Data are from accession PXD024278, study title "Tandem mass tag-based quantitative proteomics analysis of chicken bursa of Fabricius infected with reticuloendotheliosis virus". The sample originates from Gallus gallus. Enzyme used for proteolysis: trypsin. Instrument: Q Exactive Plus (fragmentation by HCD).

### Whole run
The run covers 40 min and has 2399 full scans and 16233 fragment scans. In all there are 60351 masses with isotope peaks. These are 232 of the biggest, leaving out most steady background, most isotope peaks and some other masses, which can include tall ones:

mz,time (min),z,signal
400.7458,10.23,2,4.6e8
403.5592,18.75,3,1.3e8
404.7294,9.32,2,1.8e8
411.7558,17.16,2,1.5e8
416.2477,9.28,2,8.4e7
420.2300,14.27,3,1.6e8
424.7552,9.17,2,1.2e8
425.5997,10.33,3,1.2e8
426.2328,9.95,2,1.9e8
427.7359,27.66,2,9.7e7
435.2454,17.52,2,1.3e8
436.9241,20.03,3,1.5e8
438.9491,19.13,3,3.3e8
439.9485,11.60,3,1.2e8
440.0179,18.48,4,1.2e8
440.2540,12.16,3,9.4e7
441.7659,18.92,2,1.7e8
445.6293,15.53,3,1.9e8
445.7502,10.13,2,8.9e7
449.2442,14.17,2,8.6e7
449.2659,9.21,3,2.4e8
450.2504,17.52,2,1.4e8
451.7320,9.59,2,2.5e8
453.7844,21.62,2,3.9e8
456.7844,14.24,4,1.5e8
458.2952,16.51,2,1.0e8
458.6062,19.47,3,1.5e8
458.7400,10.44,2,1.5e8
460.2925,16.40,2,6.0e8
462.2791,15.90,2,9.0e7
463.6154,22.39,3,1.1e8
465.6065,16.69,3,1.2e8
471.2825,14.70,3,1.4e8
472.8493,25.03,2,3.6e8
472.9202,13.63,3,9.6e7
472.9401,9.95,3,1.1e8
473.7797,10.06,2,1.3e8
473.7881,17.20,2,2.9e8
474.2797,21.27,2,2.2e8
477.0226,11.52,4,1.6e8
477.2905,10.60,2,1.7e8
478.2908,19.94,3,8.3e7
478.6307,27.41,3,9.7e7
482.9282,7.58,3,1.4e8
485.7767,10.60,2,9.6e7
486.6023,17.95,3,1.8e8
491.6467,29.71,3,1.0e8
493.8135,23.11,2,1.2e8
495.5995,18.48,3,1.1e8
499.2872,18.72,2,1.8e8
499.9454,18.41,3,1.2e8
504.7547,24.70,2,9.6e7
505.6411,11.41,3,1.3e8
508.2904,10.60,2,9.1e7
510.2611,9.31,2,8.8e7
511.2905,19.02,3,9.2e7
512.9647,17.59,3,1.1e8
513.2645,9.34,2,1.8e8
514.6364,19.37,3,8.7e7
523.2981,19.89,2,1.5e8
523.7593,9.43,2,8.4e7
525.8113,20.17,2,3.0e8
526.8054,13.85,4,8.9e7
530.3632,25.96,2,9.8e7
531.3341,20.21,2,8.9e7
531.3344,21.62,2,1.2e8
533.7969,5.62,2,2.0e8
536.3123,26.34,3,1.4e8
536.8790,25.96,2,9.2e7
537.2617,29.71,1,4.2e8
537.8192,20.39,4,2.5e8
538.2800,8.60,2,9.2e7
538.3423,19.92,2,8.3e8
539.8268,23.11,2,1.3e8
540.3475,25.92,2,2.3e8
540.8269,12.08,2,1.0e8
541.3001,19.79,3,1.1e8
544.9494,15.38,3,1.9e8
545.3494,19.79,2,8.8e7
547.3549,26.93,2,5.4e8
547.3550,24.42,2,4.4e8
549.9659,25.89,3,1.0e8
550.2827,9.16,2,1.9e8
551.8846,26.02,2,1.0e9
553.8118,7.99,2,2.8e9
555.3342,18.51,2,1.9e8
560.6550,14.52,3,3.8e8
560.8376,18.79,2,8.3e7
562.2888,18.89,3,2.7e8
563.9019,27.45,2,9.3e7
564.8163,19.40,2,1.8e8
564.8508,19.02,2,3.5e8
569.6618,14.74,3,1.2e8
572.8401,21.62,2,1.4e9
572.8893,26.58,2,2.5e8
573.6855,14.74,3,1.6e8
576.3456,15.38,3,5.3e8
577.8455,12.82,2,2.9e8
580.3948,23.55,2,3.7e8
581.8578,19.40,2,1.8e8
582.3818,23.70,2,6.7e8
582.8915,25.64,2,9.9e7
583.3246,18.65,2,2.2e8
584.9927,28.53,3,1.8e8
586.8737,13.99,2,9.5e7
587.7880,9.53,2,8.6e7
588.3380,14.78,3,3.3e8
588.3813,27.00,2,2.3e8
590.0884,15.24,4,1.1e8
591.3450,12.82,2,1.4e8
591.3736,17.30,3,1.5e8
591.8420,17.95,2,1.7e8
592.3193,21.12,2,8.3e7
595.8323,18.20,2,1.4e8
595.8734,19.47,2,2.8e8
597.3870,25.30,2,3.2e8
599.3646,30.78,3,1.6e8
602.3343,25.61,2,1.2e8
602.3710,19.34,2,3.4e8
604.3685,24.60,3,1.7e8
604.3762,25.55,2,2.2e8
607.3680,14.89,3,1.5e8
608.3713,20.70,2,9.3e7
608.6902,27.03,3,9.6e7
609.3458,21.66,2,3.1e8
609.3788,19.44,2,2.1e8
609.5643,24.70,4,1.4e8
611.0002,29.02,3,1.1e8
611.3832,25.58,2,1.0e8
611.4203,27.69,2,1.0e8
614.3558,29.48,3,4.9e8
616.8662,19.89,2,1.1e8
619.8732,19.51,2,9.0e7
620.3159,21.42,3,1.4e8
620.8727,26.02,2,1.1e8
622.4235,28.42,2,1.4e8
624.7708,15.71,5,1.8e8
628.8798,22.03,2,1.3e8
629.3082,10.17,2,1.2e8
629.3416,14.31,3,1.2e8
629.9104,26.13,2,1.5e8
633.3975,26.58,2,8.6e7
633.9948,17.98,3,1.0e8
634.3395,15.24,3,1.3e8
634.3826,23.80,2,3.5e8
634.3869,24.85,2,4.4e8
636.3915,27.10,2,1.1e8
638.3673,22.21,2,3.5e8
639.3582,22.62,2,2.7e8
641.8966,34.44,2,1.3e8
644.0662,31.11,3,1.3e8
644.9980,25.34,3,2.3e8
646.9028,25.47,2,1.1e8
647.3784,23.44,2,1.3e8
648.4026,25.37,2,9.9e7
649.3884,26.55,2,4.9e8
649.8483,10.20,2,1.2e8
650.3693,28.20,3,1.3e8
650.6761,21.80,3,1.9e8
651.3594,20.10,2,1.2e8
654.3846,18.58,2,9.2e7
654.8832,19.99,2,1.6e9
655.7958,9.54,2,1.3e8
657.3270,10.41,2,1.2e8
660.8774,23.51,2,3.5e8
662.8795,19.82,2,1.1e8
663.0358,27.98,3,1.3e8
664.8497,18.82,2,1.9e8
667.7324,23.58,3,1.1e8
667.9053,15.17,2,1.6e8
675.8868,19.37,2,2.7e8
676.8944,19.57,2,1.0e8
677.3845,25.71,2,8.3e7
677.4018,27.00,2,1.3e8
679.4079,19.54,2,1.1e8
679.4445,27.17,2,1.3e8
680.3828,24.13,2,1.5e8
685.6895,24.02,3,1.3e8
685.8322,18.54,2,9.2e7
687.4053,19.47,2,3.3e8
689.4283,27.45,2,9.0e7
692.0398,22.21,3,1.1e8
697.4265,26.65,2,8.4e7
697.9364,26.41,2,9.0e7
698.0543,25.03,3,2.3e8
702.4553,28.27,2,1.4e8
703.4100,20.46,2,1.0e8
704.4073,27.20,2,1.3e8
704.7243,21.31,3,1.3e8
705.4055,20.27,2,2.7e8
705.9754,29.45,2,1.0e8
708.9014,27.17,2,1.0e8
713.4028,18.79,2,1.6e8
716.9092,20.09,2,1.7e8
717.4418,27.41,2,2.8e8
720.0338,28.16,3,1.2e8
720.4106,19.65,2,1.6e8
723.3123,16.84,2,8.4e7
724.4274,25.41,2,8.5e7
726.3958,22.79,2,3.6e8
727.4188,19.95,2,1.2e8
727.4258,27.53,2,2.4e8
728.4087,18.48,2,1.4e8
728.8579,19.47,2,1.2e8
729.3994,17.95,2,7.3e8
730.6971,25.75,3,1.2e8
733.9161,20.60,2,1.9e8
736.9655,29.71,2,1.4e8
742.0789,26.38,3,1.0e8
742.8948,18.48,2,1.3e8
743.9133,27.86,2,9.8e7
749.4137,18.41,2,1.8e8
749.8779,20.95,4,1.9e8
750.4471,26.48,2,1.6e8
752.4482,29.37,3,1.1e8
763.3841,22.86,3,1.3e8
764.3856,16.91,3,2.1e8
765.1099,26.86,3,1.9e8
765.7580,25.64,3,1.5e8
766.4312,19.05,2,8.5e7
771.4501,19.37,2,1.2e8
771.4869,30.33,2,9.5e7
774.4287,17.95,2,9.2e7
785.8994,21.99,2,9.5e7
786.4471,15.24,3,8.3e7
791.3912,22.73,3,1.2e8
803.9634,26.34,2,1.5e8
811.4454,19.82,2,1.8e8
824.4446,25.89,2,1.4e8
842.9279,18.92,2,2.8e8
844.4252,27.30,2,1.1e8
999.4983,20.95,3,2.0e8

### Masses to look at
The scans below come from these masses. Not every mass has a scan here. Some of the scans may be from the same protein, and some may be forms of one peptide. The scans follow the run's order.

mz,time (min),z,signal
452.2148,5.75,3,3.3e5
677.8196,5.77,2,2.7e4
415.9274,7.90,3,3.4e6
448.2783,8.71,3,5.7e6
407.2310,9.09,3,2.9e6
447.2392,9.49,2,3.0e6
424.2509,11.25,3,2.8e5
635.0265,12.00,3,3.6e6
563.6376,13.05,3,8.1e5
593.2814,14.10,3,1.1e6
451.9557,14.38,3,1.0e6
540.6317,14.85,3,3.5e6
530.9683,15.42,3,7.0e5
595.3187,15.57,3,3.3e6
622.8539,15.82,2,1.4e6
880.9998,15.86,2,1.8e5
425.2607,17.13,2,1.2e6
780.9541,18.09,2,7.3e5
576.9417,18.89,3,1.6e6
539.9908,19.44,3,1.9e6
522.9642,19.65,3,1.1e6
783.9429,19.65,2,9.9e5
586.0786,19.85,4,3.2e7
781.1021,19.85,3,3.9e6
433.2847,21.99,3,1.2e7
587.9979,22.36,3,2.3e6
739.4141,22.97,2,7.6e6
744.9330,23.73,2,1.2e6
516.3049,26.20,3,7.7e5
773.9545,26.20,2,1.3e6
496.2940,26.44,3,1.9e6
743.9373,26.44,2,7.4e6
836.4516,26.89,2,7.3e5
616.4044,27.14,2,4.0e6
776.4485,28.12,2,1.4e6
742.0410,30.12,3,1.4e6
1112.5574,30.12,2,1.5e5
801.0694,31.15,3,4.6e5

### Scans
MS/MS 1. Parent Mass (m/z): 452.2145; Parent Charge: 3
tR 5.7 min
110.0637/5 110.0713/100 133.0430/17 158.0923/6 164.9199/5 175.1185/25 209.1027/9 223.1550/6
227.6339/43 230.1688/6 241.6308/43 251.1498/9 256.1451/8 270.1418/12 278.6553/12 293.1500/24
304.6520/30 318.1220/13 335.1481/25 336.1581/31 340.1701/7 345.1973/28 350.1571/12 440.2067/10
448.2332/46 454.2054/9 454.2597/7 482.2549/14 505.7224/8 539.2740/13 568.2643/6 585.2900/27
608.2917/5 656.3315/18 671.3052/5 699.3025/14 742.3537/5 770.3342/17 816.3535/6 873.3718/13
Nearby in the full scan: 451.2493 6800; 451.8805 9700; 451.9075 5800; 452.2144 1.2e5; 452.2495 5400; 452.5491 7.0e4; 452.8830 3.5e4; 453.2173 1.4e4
Putative peptide: [TMT6plex]-DHGC[Carbamidomethyl]AHIC[Carbamidomethyl]R
Confidence in the match: 99%
Source protein: Signal peptide, CUB domain and EGF like domain containing 1 (SCUBE1, A0A8V0YFI3)
Marked peaks:
110.07 → immonium H
133.04 → immonium C(cam)
158.09 → y1-NH3
175.12 → y1
209.10 → internal-AH
223.16 → internal-HI-CO
230.17 → cleaved tag
241.63 → b2++
251.15 → internal-HI
270.14 → b3++
293.15 → y4++
318.12 → y2-NH3
335.15 → y2
345.20 → b1
350.16 → b4++
448.23 → y3
454.21 → b6++
454.26 → a2
482.25 → b2
505.72 → y8++
539.27 → b3
568.26 → y4-NH3
585.29 → y4
656.33 → y5
699.30 → b4
770.33 → b5
816.35 → y6
873.37 → y7

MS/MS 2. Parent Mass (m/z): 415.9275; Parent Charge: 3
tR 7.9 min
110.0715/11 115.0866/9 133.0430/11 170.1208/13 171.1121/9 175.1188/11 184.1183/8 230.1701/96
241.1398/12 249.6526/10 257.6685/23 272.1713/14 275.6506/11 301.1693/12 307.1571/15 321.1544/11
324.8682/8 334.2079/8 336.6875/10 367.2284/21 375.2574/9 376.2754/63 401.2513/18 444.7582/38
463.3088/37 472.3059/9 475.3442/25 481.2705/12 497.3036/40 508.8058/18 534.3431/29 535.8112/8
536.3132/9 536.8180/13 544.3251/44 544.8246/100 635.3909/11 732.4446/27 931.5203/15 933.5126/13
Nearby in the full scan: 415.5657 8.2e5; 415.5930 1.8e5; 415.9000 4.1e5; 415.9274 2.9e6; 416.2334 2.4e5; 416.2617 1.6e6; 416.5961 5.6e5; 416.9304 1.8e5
Putative peptide: [TMT6plex]-AGRPTASK[TMT6plex]
Confidence in the match: 99%
Source protein: Nuclear casein kinase and cyclin dependent kinase substrate 1 (NUCKS1, A0A8V1A6V5)
Marked peaks:
230.17 → cleaved tag
257.67 → b3++
376.28 → y1
463.31 → y2
497.30 → b3-NH3
534.34 → y3
635.39 → y4
732.44 → y5

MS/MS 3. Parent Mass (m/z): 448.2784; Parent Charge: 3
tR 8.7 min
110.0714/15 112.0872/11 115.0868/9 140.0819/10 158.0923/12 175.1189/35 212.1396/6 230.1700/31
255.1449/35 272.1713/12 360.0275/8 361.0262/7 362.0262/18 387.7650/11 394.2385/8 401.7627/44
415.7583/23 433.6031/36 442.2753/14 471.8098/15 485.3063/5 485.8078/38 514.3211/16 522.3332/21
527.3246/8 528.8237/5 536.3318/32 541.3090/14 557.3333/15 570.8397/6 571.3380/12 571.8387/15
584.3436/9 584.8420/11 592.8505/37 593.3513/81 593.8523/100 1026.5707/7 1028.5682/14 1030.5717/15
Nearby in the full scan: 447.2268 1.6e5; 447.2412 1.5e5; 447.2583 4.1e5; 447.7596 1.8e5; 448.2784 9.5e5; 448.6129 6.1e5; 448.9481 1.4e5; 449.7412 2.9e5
Putative peptide: [TMT6plex]-GGTK[TMT6plex]PATPR
Confidence in the match: 99%
Source protein: Microtubule-associated protein (MAPT, A0A8V1A2K7)
Marked peaks:
112.09 → immonium R-NH3
158.09 → y1-NH3
175.12 → y1
230.17 → cleaved tag
255.14 → y2-NH3
272.17 → y2
401.76 → b4++
442.28 → parent-H2O+++
485.81 → b6++
527.32 → b7-H2O++
528.82 → y8++
536.33 → b7++
541.31 → y5

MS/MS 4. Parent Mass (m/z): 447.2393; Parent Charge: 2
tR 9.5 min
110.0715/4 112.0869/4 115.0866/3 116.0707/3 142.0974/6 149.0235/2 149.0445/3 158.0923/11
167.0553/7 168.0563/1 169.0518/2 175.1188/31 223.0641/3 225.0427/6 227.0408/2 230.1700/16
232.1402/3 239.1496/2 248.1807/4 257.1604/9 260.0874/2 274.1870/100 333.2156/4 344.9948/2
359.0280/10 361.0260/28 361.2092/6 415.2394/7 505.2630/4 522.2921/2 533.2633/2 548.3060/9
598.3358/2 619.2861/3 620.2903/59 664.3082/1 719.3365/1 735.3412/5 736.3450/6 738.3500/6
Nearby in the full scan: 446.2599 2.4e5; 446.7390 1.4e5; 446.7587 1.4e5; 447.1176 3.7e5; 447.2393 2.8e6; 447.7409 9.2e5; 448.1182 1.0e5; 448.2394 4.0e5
Putative peptide: no peptide assigned

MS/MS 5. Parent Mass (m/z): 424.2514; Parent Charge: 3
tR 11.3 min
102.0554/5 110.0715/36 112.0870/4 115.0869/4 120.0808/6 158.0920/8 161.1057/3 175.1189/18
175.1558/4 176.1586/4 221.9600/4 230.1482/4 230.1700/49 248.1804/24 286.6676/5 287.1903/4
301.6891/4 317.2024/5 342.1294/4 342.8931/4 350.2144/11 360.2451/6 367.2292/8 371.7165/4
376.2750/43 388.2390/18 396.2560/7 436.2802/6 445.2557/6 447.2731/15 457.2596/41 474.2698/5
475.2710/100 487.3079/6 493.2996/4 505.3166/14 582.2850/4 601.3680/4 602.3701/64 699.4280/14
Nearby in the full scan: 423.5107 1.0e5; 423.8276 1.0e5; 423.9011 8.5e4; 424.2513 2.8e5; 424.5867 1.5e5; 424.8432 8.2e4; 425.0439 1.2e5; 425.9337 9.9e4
Putative peptide: [TMT6plex]-SASPPPEK[TMT6plex]
Confidence in the match: 99%
Source protein: Nuclear casein kinase and cyclin dependent kinase substrate 1 (NUCKS1, A0A8V1A6V5)
Marked peaks:
102.06 → immonium E
230.17 → cleaved tag
301.69 → y3++
317.20 → b1
350.21 → y4++
360.25 → a2
376.28 → y1
388.24 → b2
447.27 → a3
457.26 → b3-H2O
475.27 → b3
487.31 → y2-H2O
505.32 → y2
602.37 → y3
699.43 → y4

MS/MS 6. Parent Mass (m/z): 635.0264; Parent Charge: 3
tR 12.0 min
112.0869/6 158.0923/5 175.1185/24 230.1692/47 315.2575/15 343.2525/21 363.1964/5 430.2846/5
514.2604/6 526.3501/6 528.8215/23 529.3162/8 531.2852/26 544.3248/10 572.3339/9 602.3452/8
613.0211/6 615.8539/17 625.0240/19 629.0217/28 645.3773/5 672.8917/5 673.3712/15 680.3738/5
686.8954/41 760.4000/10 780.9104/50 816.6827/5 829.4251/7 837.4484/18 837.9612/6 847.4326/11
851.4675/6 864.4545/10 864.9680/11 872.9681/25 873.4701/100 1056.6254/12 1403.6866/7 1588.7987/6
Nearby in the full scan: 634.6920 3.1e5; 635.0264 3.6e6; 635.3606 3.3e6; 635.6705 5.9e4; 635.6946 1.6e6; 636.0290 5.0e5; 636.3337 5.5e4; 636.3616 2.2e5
Putative peptide: [TMT6plex]-ISNESSPAK[TMT6plex]PASTR
Confidence in the match: 99%
Source protein: Leucine rich repeats and calponin homology domain containing 3 (LRCH3, A0A8V0YTJ0)
Marked peaks:
112.09 → immonium R-NH3
158.09 → y1-NH3
175.12 → y1
230.17 → cleaved tag
315.26 → a1
343.25 → b1
363.20 → y3
430.28 → b2
514.26 → y5-NH3
526.35 → internal-PAK[TMT6plex]
528.82 → y8++
531.29 → y5
544.32 → b3
572.33 → y9++
615.85 → y10++
629.02 → parent-H2O+++
645.38 → a4
673.37 → b4
680.37 → y11++
686.90 → b9++
760.40 → b5
780.91 → y13++
829.43 → b6-H2O
847.43 → b6
864.97 → b13++
1056.63 → y8

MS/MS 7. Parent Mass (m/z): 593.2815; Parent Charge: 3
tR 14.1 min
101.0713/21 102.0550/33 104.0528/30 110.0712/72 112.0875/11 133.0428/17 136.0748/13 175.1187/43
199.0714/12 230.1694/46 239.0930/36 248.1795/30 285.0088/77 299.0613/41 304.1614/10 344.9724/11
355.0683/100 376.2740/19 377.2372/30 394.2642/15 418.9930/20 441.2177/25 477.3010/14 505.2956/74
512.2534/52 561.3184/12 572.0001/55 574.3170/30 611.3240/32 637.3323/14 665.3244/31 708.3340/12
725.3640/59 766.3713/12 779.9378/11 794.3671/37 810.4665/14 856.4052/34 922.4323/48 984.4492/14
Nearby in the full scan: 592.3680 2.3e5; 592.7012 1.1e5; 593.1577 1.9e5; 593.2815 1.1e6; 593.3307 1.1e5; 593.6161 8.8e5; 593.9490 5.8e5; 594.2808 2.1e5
Putative peptide: [TMT6plex]-FQC[Carbamidomethyl]EQMNVAHER
Confidence in the match: 99%
Source protein: Thyroid hormone receptor interactor 11 (TRIP11, A0A8V0YKE2)
Marked peaks:
101.07 → immonium Q
102.06 → immonium E
104.05 → immonium M
110.07 → immonium H
112.09 → immonium R-NH3
133.04 → immonium C(cam)
175.12 → y1
230.17 → cleaved tag
304.16 → y2
377.24 → b1
441.22 → y3
477.30 → a2
505.30 → b2
512.25 → y4
611.32 → y5
637.33 → a3
665.32 → b3
708.33 → y6-NH3
725.36 → y6
766.37 → a4
794.37 → b4
856.41 → y7
922.43 → b5

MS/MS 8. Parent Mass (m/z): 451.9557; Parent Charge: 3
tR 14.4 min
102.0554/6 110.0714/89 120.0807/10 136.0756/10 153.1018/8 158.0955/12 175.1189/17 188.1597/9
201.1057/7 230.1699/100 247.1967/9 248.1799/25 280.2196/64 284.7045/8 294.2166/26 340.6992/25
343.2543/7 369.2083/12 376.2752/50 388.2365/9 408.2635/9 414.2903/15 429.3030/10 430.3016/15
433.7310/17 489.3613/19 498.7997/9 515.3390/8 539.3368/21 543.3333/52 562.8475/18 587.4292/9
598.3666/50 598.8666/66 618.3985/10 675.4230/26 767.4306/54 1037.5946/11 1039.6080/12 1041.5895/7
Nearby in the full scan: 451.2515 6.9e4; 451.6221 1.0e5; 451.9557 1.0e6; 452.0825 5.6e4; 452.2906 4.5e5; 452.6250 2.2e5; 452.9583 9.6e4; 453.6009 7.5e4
Putative peptide: no confident match

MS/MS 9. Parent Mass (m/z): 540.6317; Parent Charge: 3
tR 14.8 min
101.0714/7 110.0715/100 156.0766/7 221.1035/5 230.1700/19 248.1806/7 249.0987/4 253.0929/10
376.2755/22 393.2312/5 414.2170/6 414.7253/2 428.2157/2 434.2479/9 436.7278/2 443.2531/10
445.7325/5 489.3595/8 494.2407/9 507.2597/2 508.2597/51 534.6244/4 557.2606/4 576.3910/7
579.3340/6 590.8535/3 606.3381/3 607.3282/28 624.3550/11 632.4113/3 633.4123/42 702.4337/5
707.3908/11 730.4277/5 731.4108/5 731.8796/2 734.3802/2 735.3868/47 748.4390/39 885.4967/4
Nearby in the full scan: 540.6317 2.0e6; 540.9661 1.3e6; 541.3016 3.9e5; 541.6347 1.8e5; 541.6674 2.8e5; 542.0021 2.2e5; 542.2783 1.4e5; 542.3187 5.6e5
Putative peptide: [TMT6plex]-YDVQHN[Deamidated]GSLK[TMT6plex]
Confidence in the match: 99%
Source protein: Inositol hexakisphosphate and diphosphoinositol-pentakisphosphate kinase (PPIP5K2, A0A1D5P1M9)
Marked peaks:
101.07 → immonium Q
110.07 → immonium H
230.17 → cleaved tag
253.09 → internal-HN[Deamidated]
376.28 → y1
393.23 → b1
428.22 → b5-NH3++
434.25 → y6-H2O++
436.73 → b5++
443.25 → y6++
489.36 → y2
494.24 → b6++
508.26 → b2
534.62 → parent-H2O+++
557.26 → b8-H2O++
576.39 → y3
579.33 → a3
607.33 → b3
633.41 → y4
707.39 → a4
730.43 → y5-H2O
731.41 → y5-NH3
735.39 → b4
748.44 → y5
885.50 → y6

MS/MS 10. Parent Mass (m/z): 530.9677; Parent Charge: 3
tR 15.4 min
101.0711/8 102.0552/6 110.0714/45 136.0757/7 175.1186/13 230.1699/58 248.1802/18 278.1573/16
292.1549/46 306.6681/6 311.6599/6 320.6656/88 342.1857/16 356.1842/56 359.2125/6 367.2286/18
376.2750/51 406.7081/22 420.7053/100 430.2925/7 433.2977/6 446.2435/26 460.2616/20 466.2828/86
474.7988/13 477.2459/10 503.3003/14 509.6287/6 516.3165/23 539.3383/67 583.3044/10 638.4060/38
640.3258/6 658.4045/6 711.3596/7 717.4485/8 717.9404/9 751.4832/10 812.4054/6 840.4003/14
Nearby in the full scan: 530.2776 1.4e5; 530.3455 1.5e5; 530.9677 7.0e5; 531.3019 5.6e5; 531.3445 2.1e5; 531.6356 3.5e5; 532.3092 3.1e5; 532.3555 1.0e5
Putative peptide: [TMT6plex]-TDHGAEIVYK[TMT6plex]
Confidence in the match: 99%
Source protein: Microtubule-associated protein (MAPT, A0A8V1A2K7)
Marked peaks:
102.06 → immonium E
110.07 → immonium H
136.08 → immonium Y
230.17 → cleaved tag
292.15 → b3++
311.66 → b4-H2O++
320.67 → b4++
356.18 → b5++
376.28 → y1
420.71 → b6++
446.24 → b2
477.25 → b7++
539.34 → y2
583.30 → b3
638.41 → y3
640.33 → b4
711.36 → b5
751.48 → y4
812.41 → a6
840.40 → b6

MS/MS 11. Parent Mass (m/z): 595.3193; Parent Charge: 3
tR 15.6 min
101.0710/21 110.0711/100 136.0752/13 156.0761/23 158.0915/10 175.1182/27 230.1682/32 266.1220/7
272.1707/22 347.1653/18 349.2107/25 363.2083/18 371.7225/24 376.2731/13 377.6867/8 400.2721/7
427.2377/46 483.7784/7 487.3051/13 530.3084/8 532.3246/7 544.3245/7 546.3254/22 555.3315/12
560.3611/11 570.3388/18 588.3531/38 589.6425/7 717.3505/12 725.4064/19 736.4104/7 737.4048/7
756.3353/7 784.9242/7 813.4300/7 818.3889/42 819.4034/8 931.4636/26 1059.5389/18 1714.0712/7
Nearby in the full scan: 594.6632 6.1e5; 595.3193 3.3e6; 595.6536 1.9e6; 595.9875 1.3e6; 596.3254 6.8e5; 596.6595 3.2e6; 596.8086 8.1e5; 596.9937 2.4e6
Putative peptide: [TMT6plex]-AVSTHQITQLEGDR
Confidence in the match: 99%
Source protein: Syntaxin-8 (STX8, A0A8V1AKX6)
Marked peaks:
101.07 → immonium Q
110.07 → immonium H
158.09 → y1-NH3
175.12 → y1
230.17 → cleaved tag
266.12 → internal-HQ
347.17 → y3
363.21 → b5++
400.27 → b2
427.24 → b6++
483.78 → b7++
487.31 → b3
560.36 → a4
570.34 → b4-H2O
588.35 → b4
589.64 → parent-NH3+++
717.35 → y6
725.41 → b5
818.39 → y7
1059.54 → y9

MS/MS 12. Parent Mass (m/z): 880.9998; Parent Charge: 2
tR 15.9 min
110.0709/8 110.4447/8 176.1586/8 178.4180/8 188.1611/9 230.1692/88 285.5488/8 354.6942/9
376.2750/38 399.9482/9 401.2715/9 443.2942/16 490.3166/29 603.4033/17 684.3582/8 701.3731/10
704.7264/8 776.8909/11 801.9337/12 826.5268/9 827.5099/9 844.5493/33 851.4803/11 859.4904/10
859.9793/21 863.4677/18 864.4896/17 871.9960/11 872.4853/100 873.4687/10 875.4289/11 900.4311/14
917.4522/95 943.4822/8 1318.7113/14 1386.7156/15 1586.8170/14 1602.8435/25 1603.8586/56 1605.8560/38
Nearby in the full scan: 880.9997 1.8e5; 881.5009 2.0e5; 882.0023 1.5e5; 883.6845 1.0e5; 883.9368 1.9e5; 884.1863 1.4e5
Putative peptide: [TMT6plex]-GREETDQLLNK[TMT6plex]
Confidence in the match: 90%
Source protein: Spermine synthase (SMS, F1NBG8)
Marked peaks:
230.17 → cleaved tag
376.28 → y1
443.29 → b2
490.32 → y2
603.40 → y3
684.36 → b4-NH3
701.37 → b4
827.51 → y5-NH3
844.55 → y5
872.00 → parent-H2O++
872.49 → parent-NH3++
900.43 → b6-NH3
917.45 → b6
1318.71 → y9

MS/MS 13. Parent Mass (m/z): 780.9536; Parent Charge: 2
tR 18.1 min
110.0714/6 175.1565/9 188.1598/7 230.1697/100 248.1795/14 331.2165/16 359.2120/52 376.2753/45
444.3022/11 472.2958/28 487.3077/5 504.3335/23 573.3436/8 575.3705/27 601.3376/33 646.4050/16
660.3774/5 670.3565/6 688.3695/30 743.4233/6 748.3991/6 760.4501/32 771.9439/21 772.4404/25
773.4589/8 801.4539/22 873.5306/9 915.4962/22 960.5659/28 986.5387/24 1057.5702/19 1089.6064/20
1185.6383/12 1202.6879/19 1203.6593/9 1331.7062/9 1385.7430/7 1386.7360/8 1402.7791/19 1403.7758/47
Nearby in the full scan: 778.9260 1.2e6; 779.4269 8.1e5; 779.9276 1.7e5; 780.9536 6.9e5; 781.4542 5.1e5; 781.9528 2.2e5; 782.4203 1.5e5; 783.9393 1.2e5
Putative peptide: [TMT6plex]-EIESINAAQK[TMT6plex]
Confidence in the match: 99%
Source protein: Thyroid hormone receptor interactor 11 (TRIP11, A0A8V0YKE2)
Marked peaks:
230.17 → cleaved tag
331.22 → a1
359.21 → b1
376.28 → y1
444.30 → a2
472.30 → b2
487.31 → y2-NH3
504.33 → y2
573.34 → a3
575.37 → y3
601.34 → b3
646.41 → y4
660.38 → a4
670.36 → b4-H2O
688.37 → b4
743.42 → y5-NH3
760.45 → y5
771.94 → parent-H2O++
772.44 → parent-NH3++
773.46 → a5
801.45 → b5
873.53 → y6
915.50 → b6
960.57 → y7
986.54 → b7
1057.57 → b8
1089.61 → y8
1185.64 → b9
1202.69 → y9

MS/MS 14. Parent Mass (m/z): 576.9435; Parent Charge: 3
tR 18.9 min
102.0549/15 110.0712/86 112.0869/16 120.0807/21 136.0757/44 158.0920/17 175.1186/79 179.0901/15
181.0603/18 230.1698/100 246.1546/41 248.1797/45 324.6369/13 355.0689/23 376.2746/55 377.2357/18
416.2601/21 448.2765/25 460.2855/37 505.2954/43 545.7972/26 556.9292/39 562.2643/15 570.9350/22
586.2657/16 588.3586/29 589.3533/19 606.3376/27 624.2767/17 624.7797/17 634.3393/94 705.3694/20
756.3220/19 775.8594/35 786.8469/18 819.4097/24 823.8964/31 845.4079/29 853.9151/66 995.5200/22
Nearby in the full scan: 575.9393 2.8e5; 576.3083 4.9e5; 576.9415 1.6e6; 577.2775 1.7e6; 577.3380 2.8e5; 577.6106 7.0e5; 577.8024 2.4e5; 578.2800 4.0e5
Putative peptide: unassigned

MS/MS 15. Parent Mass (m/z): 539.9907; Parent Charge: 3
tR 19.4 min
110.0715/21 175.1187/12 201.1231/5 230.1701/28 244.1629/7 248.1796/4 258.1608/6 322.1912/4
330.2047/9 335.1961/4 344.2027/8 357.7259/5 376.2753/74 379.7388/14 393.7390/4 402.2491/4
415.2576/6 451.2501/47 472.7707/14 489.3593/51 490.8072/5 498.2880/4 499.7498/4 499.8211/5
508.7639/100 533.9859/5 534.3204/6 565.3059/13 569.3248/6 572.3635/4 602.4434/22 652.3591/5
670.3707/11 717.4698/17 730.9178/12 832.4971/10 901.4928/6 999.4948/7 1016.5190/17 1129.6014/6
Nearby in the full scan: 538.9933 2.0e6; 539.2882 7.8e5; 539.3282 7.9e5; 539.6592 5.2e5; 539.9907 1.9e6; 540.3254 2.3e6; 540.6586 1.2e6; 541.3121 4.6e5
Putative peptide: [TMT6plex]-REATVDDLIK[TMT6plex]
Confidence in the match: 99%
Source protein: DNA damage-binding protein 1 (DDB1, Q805F9)
Marked peaks:
201.12 → internal-TV
230.17 → cleaved tag
258.16 → b2++
335.20 → b4-H2O++
344.20 → b4++
376.28 → y1
393.74 → b5++
451.25 → b6++
489.36 → y2
498.29 → b2-NH3
508.76 → b7++
533.99 → parent-H2O+++
534.32 → parent-NH3+++
565.31 → b8++
569.32 → b3-NH3
602.44 → y3
670.37 → b4-NH3
717.47 → y4
832.50 → y5
901.49 → b6
999.49 → b7-NH3
1016.52 → b7
1129.60 → b8

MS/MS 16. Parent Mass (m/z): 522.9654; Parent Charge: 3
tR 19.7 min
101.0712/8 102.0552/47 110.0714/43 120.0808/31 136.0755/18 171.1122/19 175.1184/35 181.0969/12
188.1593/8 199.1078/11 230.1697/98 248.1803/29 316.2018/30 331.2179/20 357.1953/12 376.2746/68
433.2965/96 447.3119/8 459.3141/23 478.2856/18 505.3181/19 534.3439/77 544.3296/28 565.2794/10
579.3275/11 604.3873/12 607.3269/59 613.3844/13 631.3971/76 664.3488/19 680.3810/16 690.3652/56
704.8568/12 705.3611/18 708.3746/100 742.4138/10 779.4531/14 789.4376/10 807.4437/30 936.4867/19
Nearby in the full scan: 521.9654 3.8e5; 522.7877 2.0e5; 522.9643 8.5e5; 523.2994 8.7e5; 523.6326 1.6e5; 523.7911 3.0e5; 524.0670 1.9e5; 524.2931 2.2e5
Putative peptide: [TMT6plex]-TFETVEPTGK[TMT6plex]
Confidence in the match: 99%
Source protein: RNA-binding protein RO60 (TROVE2, A0A8V0YF85)
Marked peaks:
102.06 → immonium E
120.08 → immonium F
171.11 → internal-PT-CO
181.10 → internal-PT-H2O
199.11 → internal-PT
230.17 → cleaved tag
316.20 → y4++
331.22 → b1
376.27 → y1
433.30 → y2
478.29 → b2
534.34 → y3
579.33 → a3
607.33 → b3
613.38 → y4-H2O
631.40 → y4
680.38 → a4
690.37 → b4-H2O
708.37 → b4
779.45 → a5
789.44 → b5-H2O
807.44 → b5
936.49 → b6

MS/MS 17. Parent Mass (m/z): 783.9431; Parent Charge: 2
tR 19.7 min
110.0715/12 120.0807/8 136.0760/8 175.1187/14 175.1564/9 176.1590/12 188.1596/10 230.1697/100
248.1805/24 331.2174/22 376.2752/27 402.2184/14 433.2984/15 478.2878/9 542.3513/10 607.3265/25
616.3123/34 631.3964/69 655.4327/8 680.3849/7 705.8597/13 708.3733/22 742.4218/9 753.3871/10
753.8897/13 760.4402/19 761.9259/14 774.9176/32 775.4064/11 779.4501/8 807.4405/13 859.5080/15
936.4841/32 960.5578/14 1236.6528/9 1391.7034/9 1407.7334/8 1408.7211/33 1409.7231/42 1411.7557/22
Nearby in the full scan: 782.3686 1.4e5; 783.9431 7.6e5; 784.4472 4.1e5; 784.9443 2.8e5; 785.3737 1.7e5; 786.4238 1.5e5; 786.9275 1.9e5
Same neutral mass as scan 16, at another charge and at about the same time. The peaks in common include that scan's b2, b3, b4, b5, b6, y1, y2 and y4.
Putative peptide: [TMT6plex]-TFETVEPTGK[TMT6plex]
Confidence in the match: 99%
Source protein: RNA-binding protein RO60 (TROVE2, A0A8V0YF85)
Marked peaks:
120.08 → immonium F
230.17 → cleaved tag
331.22 → b1
376.28 → y1
433.30 → y2
478.29 → b2
607.33 → b3
631.40 → y4
680.38 → a4
708.37 → b4
742.42 → y5-H2O
760.44 → y5
779.45 → a5
807.44 → b5
859.51 → y6
936.48 → b6
960.56 → y7
1236.65 → y9

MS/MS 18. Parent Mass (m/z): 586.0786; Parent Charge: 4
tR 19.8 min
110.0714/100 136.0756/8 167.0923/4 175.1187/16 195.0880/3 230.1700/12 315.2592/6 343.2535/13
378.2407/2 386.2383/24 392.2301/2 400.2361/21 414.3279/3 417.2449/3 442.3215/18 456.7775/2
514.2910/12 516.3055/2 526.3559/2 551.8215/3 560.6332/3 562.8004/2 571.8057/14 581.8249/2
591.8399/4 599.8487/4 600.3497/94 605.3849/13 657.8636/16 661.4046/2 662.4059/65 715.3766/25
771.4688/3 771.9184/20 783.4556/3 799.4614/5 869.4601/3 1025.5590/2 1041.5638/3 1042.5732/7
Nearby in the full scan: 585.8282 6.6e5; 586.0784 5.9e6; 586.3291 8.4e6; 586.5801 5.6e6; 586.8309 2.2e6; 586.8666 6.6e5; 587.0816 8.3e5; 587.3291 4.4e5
Putative peptide: [TMT6plex]-IVYGHLDDPAK[TMT6plex]QEIER
Confidence in the match: 99%
Source protein: Aconitate hydratase, mitochondrial (ACO2, Q8AYI3)
Marked peaks:
110.07 → immonium H
136.08 → immonium Y
167.09 → internal-GH-CO
175.12 → y1
195.09 → internal-GH
230.17 → cleaved tag
315.26 → a1
343.25 → b1
400.24 → b5++
414.33 → a2
417.24 → y3
442.32 → b2
456.78 → b6++
514.29 → b7++
516.31 → y6++
526.36 → internal-PAK[TMT6plex]
551.82 → y7++
560.63 → y12+++
562.80 → b8-H2O++
571.81 → b8++
581.82 → parent-NH3++++
591.84 → y8-NH3++
600.35 → y8++
605.38 → b3
657.86 → y9++
662.41 → b4
715.38 → y10++
771.47 → a5
771.92 → y11++
783.46 → internal-PAK[TMT6plex]QE
799.46 → b5

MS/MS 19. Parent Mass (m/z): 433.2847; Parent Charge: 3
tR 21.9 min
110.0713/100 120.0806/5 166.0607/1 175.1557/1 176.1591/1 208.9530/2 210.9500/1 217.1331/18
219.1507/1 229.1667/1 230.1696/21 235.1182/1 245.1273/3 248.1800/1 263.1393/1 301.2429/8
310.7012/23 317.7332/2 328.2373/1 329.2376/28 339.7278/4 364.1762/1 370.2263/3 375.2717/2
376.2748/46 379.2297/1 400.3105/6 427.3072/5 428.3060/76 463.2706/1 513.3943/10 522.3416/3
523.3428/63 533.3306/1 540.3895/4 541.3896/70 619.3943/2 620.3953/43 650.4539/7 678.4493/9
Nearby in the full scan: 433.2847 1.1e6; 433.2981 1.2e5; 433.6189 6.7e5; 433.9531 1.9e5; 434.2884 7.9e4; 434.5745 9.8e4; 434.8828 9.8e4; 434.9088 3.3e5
Putative peptide: [TMT6plex]-VVIHPFK[TMT6plex]
Confidence in the match: 99%
Source protein: NADPH oxidase 2 (CYBB, A0A8V0X3X3)
Marked peaks:
110.07 → immonium H
120.08 → immonium F
217.13 → internal-PF-CO
230.17 → cleaved tag
235.12 → internal-HP
245.13 → internal-PF
301.24 → a1
310.70 → y3++
329.24 → b1
339.73 → b4++
376.27 → y1
379.23 → y4++
400.31 → a2
428.31 → b2
513.39 → a3
523.34 → y2
541.39 → b3
620.40 → y3
650.45 → a4
678.45 → b4

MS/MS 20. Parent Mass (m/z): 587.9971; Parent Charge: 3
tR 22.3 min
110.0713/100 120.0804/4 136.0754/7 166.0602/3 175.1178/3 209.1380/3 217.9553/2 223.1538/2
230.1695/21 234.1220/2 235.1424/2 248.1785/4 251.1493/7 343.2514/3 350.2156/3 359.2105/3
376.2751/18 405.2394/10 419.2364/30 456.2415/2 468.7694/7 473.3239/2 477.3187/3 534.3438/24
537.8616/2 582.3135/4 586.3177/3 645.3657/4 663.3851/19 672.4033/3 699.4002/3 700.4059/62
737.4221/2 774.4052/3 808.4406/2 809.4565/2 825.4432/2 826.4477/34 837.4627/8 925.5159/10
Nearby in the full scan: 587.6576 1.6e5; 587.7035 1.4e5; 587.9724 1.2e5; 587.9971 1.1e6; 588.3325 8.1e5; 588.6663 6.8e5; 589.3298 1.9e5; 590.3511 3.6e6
Putative peptide: [TMT6plex]-ELDLHVYEGTK[TMT6plex]
Confidence in the match: 99%
Source protein: Polymeric immunoglobulin receptor (PIGR, A0A8V1ACV0)
Marked peaks:
110.07 → immonium H
136.08 → immonium Y
223.15 → internal-LH-CO
230.17 → cleaved tag
251.15 → internal-LH
350.22 → internal-LHV
359.21 → b1
376.28 → y1
419.24 → b5++
468.77 → b6++
477.32 → y2
534.34 → y3
663.39 → y4
700.41 → b4
808.44 → y5-H2O
826.45 → y5
837.46 → b5
925.52 → y6

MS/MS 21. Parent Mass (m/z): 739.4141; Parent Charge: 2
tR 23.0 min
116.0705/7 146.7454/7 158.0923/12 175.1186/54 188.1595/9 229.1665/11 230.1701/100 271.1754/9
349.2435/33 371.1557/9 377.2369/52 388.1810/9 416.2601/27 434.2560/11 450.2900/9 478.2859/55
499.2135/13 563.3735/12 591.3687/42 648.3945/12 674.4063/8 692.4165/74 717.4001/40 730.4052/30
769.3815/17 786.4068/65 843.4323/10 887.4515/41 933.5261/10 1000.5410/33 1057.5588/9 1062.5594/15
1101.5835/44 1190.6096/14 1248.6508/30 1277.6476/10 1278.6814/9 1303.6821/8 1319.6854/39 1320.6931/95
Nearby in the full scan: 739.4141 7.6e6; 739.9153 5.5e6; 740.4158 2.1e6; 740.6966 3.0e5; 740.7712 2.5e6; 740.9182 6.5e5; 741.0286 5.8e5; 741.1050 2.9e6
Putative peptide: [TMT6plex]-FTITPGSEQIR
Confidence in the match: 99%
Source protein: Aconitate hydratase, mitochondrial (ACO2, Q8AYI3)
Marked peaks:
158.09 → y1-NH3
175.12 → y1
230.17 → cleaved tag
271.18 → y2-NH3
349.24 → a1
371.16 → internal-PGSE
377.24 → b1
416.26 → y3
450.29 → a2
478.29 → b2
499.21 → internal-PGSEQ
563.37 → a3
591.37 → b3
674.41 → b4-H2O
692.42 → b4
730.41 → parent-H2O++
769.38 → y7-NH3
786.41 → y7
887.45 → y8
933.53 → b7
1000.54 → y9
1062.56 → b8
1101.58 → y10
1190.61 → b9

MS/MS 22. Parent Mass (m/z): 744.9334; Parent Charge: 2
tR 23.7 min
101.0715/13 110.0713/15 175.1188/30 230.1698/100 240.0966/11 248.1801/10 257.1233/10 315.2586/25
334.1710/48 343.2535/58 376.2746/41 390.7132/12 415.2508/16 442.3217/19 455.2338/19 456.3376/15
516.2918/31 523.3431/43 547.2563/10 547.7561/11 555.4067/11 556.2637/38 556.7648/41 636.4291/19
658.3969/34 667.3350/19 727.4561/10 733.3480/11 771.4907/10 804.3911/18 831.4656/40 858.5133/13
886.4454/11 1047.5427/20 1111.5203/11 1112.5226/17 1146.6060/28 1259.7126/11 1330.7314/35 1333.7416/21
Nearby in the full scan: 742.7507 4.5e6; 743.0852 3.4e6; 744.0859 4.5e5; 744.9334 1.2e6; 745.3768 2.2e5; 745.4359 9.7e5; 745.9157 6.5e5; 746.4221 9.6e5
Putative peptide: [TMT6plex]-LVTDLSQQSLR
Confidence in the match: 99%
Source protein: Protein phosphatase 1 regulatory subunit 7 (PPP1R7, A0A8V0ZUQ4)
Marked peaks:
101.07 → immonium Q
175.12 → y1
230.17 → cleaved tag
315.26 → a1
343.25 → b1
442.32 → b2
658.40 → b4
831.47 → y7
858.51 → b6
1047.54 → y9
1146.61 → y10

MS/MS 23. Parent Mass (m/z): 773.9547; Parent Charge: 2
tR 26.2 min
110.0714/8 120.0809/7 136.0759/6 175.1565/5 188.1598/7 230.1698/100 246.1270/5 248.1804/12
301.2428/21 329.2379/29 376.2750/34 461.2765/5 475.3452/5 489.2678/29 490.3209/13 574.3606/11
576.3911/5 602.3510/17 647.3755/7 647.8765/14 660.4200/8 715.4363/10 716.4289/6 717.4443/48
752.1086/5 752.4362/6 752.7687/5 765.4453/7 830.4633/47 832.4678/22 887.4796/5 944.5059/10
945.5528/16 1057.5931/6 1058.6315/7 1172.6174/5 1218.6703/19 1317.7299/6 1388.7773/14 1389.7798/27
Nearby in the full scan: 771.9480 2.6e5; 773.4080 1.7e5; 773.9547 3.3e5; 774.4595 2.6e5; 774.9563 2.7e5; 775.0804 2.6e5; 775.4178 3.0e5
Putative peptide: [TMT6plex]-VC[Carbamidomethyl]ILDGGINK[TMT6plex]
Confidence in the match: 99%
Source protein: TBC domain-containing protein kinase-like protein (TBCK, Q5F361)
Marked peaks:
230.17 → cleaved tag
301.24 → a1
329.24 → b1
376.28 → y1
461.28 → a2
489.27 → b2
490.32 → y2
574.36 → a3
602.35 → b3
660.42 → y4
715.44 → b4
717.44 → y5
765.45 → parent-NH3++
830.46 → b5
832.47 → y6
887.48 → b6
944.51 → b7
945.55 → y7
1057.59 → b8
1058.63 → y8
1218.67 → y9

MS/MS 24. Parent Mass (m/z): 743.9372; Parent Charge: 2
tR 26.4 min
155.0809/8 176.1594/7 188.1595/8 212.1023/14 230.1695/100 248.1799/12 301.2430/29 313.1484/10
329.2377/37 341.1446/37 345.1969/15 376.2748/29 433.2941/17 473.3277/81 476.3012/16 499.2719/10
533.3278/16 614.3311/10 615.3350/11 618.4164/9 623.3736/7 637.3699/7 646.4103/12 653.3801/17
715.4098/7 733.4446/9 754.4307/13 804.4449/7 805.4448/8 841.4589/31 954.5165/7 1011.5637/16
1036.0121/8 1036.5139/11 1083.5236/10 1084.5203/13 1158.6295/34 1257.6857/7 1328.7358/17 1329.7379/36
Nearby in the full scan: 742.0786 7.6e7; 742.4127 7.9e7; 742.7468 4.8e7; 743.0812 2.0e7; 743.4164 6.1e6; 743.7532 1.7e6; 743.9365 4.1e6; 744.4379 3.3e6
Putative peptide: [TMT6plex]-VFGLSTGYGK[TMT6plex]
Confidence in the match: 99%
Source protein: 14 kDa phosphohistidine phosphatase (PHPT1L, A0A3Q3AHU9)
Marked peaks:
230.17 → cleaved tag
301.24 → a1
329.24 → b1
376.27 → y1
433.29 → y2
476.30 → b2
533.33 → b3
618.42 → a4
646.41 → b4
653.38 → y4
733.44 → b5
754.43 → y5
841.46 → y6
1011.56 → y8
1158.63 → y9

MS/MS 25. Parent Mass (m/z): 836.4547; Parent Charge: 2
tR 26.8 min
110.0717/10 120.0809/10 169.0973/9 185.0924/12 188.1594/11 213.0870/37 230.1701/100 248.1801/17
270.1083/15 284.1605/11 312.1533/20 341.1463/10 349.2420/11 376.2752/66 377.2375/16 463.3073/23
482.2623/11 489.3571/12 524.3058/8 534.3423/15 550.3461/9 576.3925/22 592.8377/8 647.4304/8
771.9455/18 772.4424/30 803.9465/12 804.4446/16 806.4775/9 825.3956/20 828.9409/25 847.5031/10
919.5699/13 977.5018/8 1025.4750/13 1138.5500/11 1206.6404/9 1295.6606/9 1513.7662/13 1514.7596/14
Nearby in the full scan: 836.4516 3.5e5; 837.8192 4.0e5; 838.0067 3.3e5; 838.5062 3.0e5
Putative peptide: [TMT6plex]-FFGEDAEIASK[TMT6plex]
Confidence in the match: 99%
Source protein: DNA mismatch repair protein (MSH3, A0A8V0XSB3)
Marked peaks:
120.08 → immonium F
230.17 → cleaved tag
349.24 → a1
376.28 → y1
377.24 → b1
463.31 → y2
524.31 → b2
534.34 → y3
647.43 → y4
825.40 → b5
847.50 → y6
1025.48 → b7
1138.55 → b8
1295.66 → y10

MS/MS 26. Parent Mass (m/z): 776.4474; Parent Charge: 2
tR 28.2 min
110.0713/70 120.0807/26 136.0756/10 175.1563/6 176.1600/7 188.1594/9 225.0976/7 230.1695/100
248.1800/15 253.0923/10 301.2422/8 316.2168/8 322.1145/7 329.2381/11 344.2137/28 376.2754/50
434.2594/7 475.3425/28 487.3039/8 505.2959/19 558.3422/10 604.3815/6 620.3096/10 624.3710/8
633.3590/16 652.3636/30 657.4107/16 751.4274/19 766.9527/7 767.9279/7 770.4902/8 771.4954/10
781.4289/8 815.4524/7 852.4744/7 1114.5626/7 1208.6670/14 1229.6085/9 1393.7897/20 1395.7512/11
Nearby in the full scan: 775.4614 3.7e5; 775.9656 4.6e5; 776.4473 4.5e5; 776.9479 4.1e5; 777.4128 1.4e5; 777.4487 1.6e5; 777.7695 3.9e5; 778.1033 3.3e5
Putative peptide: [TMT6plex]-NPQFVFDVK[TMT6plex]
Confidence in the match: 45%
Source protein: Plexin C1 (PLXNC1, A0A8V0Y5L3), if the peptide is right
Marked peaks:
120.08 → immonium F
230.17 → cleaved tag
316.22 → a1
344.21 → b1
376.28 → y1
475.34 → y2
767.93 → parent-NH3++
815.45 → b5
1208.67 → y8

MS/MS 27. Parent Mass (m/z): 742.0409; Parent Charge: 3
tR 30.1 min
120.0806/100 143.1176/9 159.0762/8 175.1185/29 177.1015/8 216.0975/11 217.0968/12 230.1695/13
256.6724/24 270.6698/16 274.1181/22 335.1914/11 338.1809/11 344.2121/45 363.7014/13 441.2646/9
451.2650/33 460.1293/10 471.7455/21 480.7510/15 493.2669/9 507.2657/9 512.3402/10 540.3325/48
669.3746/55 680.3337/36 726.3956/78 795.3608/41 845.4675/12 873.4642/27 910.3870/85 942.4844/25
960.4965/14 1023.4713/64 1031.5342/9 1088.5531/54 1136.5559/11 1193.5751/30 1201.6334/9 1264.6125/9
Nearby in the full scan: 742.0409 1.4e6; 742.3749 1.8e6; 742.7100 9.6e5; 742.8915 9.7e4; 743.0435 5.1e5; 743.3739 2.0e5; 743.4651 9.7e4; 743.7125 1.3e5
Putative peptide: [TMT6plex]-NPVEGFSAGLIDDNDLYR
Confidence in the match: 99%
Source protein: Ubiquitin-conjugating enzyme E2 G1 (UBE2G1, A0A8V1ANR3)
Marked peaks:
120.08 → immonium F
159.08 → internal-SA
175.12 → y1
216.10 → internal-SAG
230.17 → cleaved tag
338.18 → y2
344.21 → b1
441.26 → b2
451.27 → y3
460.13 → internal-DDND
512.34 → a3
540.33 → b3
669.37 → b4
680.33 → y5
726.40 → b5
795.36 → y6
845.47 → a6
873.46 → b6
910.39 → y7
942.48 → b7-H2O
960.50 → b7
1023.47 → y8
1031.53 → b8
1088.55 → b9
1136.56 → y9
1193.58 → y10
1201.63 → b10
1264.61 → y11

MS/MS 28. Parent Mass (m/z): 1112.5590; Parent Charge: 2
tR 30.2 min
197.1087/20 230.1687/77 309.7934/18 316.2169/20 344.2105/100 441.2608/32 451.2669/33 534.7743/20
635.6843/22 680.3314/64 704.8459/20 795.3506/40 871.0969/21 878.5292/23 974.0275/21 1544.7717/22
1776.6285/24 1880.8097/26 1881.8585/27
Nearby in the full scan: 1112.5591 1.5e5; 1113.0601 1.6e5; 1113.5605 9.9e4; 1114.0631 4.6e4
The same neutral mass as scan 27, in a different charge state and at about the same time. The peaks in common include that scan's b1, b2, y3, y5 and y6.
Putative peptide: [TMT6plex]-NPVEGFSAGLIDDNDLYR
Confidence in the match: 90%
Source protein: Ubiquitin-conjugating enzyme E2 G1 (UBE2G1, A0A8V1ANR3)
Marked peaks:
230.17 → cleaved tag
316.22 → a1
344.21 → b1
441.26 → b2
451.27 → y3
680.33 → y5
795.35 → y6
1544.77 → b13

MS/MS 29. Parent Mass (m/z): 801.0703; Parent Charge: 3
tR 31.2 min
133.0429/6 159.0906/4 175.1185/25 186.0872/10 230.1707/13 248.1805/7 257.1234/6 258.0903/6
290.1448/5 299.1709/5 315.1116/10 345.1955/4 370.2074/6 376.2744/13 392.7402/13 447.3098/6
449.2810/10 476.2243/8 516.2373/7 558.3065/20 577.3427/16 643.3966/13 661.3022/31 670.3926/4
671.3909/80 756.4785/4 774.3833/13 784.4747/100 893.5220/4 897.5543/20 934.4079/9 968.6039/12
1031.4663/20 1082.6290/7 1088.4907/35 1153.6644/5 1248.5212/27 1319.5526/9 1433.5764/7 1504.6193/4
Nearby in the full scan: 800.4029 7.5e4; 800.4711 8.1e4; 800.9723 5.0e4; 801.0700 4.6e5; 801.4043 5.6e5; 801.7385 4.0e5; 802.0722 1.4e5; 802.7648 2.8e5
Putative peptide: [TMT6plex]-DVGGLILANAC[Carbamidomethyl]GPC[Carbamidomethyl]IGQWDR
Confidence in the match: 99%
Source protein: Aconitate hydratase, mitochondrial (ACO2, Q8AYI3)
Marked peaks:
133.04 → immonium C(cam)
159.09 → immonium W
175.12 → y1
186.09 → internal-AN
230.17 → cleaved tag
257.12 → internal-ANA
258.09 → internal-PC[Carbamidomethyl]
290.14 → y2
299.17 → internal-LAN
315.11 → internal-C[Carbamidomethyl]GP
345.20 → b1
370.21 → internal-LANA
476.22 → y3
516.24 → y8++
558.31 → b4
643.40 → a5
661.30 → y5
671.39 → b5
756.48 → a6
774.38 → y6
784.47 → b6
897.55 → b7
934.41 → y7
968.60 → b8
1031.47 → y8
1082.63 → b9
1088.49 → y9
1153.66 → b10
1248.52 → y10
1319.55 → y11
1433.58 → y12
1504.62 → y13

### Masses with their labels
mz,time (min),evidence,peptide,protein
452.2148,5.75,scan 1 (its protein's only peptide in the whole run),[TMT6plex]-DHGC[Carbamidomethyl]AHIC[Carbamidomethyl]R,SCUBE1 (rests on one peptide)
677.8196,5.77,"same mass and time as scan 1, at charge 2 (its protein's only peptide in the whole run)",[TMT6plex]-DHGC[Carbamidomethyl]AHIC[Carbamidomethyl]R,SCUBE1 (rests on one peptide)
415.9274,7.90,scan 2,[TMT6plex]-AGRPTASK[TMT6plex],NUCKS1
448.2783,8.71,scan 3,[TMT6plex]-GGTK[TMT6plex]PATPR,MAPT
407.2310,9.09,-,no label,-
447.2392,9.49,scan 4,no label,-
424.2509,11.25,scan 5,[TMT6plex]-SASPPPEK[TMT6plex],NUCKS1
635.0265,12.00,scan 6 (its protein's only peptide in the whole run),[TMT6plex]-ISNESSPAK[TMT6plex]PASTR,LRCH3 (rests on one peptide)
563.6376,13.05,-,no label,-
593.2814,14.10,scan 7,[TMT6plex]-FQC[Carbamidomethyl]EQMNVAHER,TRIP11
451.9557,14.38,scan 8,no label,-
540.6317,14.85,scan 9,[TMT6plex]-YDVQHN[Deamidated]GSLK[TMT6plex],PPIP5K2
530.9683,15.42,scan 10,[TMT6plex]-TDHGAEIVYK[TMT6plex],MAPT
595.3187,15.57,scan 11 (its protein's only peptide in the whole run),[TMT6plex]-AVSTHQITQLEGDR,STX8 (rests on one peptide)
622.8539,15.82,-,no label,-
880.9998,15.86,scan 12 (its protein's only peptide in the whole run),[TMT6plex]-GREETDQLLNK[TMT6plex],SMS (rests on one peptide)
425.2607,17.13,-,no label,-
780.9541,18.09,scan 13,[TMT6plex]-EIESINAAQK[TMT6plex],TRIP11
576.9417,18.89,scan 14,no label,-
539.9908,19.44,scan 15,[TMT6plex]-REATVDDLIK[TMT6plex],DDB1
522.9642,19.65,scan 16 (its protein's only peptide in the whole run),[TMT6plex]-TFETVEPTGK[TMT6plex],TROVE2 (rests on one peptide)
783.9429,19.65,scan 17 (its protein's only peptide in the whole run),[TMT6plex]-TFETVEPTGK[TMT6plex],TROVE2 (rests on one peptide)
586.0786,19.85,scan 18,[TMT6plex]-IVYGHLDDPAK[TMT6plex]QEIER,ACO2
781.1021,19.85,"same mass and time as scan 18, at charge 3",[TMT6plex]-IVYGHLDDPAK[TMT6plex]QEIER,ACO2
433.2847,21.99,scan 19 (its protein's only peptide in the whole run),[TMT6plex]-VVIHPFK[TMT6plex],CYBB (rests on one peptide)
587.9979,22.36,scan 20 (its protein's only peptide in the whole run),[TMT6plex]-ELDLHVYEGTK[TMT6plex],PIGR (rests on one peptide)
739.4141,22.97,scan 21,[TMT6plex]-FTITPGSEQIR,ACO2
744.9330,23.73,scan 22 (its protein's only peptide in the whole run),[TMT6plex]-LVTDLSQQSLR,PPP1R7 (rests on one peptide)
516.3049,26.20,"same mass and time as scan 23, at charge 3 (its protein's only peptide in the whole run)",[TMT6plex]-VC[Carbamidomethyl]ILDGGINK[TMT6plex],TBCK (rests on one peptide)
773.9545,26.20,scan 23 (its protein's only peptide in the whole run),[TMT6plex]-VC[Carbamidomethyl]ILDGGINK[TMT6plex],TBCK (rests on one peptide)
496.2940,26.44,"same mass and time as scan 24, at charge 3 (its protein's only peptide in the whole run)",[TMT6plex]-VFGLSTGYGK[TMT6plex],PHPT1L (rests on one peptide)
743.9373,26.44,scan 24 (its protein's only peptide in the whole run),[TMT6plex]-VFGLSTGYGK[TMT6plex],PHPT1L (rests on one peptide)
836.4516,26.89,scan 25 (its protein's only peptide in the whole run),[TMT6plex]-FFGEDAEIASK[TMT6plex],MSH3 (rests on one peptide)
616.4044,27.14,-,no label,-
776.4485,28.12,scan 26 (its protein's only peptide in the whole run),[TMT6plex]-NPQFVFDVK[TMT6plex] (only a guess),"PLXNC1, if the peptide is right (rests on one peptide)"
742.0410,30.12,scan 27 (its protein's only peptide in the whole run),[TMT6plex]-NPVEGFSAGLIDDNDLYR,UBE2G1 (rests on one peptide)
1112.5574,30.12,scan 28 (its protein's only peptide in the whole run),[TMT6plex]-NPVEGFSAGLIDDNDLYR,UBE2G1 (rests on one peptide)
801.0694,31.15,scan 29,[TMT6plex]-DVGGLILANAC[Carbamidomethyl]GPC[Carbamidomethyl]IGQWDR,ACO2

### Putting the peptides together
- Scans 2 and 5: 2 peptides of Nuclear casein kinase and cyclin dependent kinase substrate 1 (NUCKS1, A0A8V1A6V5). These scans cover residues 279-286 and 311-318 of its 333 residues.
- Scans 3 and 10: 2 peptides of Microtubule-associated protein (MAPT, A0A8V1A2K7). These scans cover residues 464-472 and 751-760 of its 806 residues.
- Scans 7 and 13: 2 peptides of Thyroid hormone receptor interactor 11 (TRIP11, A0A8V0YKE2). These scans cover residues 61-70 and 947-958 of its 1980 residues.
- Scans 18, 21 and 29: 3 peptides of Aconitate hydratase, mitochondrial (ACO2, Q8AYI3). These scans cover residues 71-86, 416-426 and 440-459 of its 785 residues.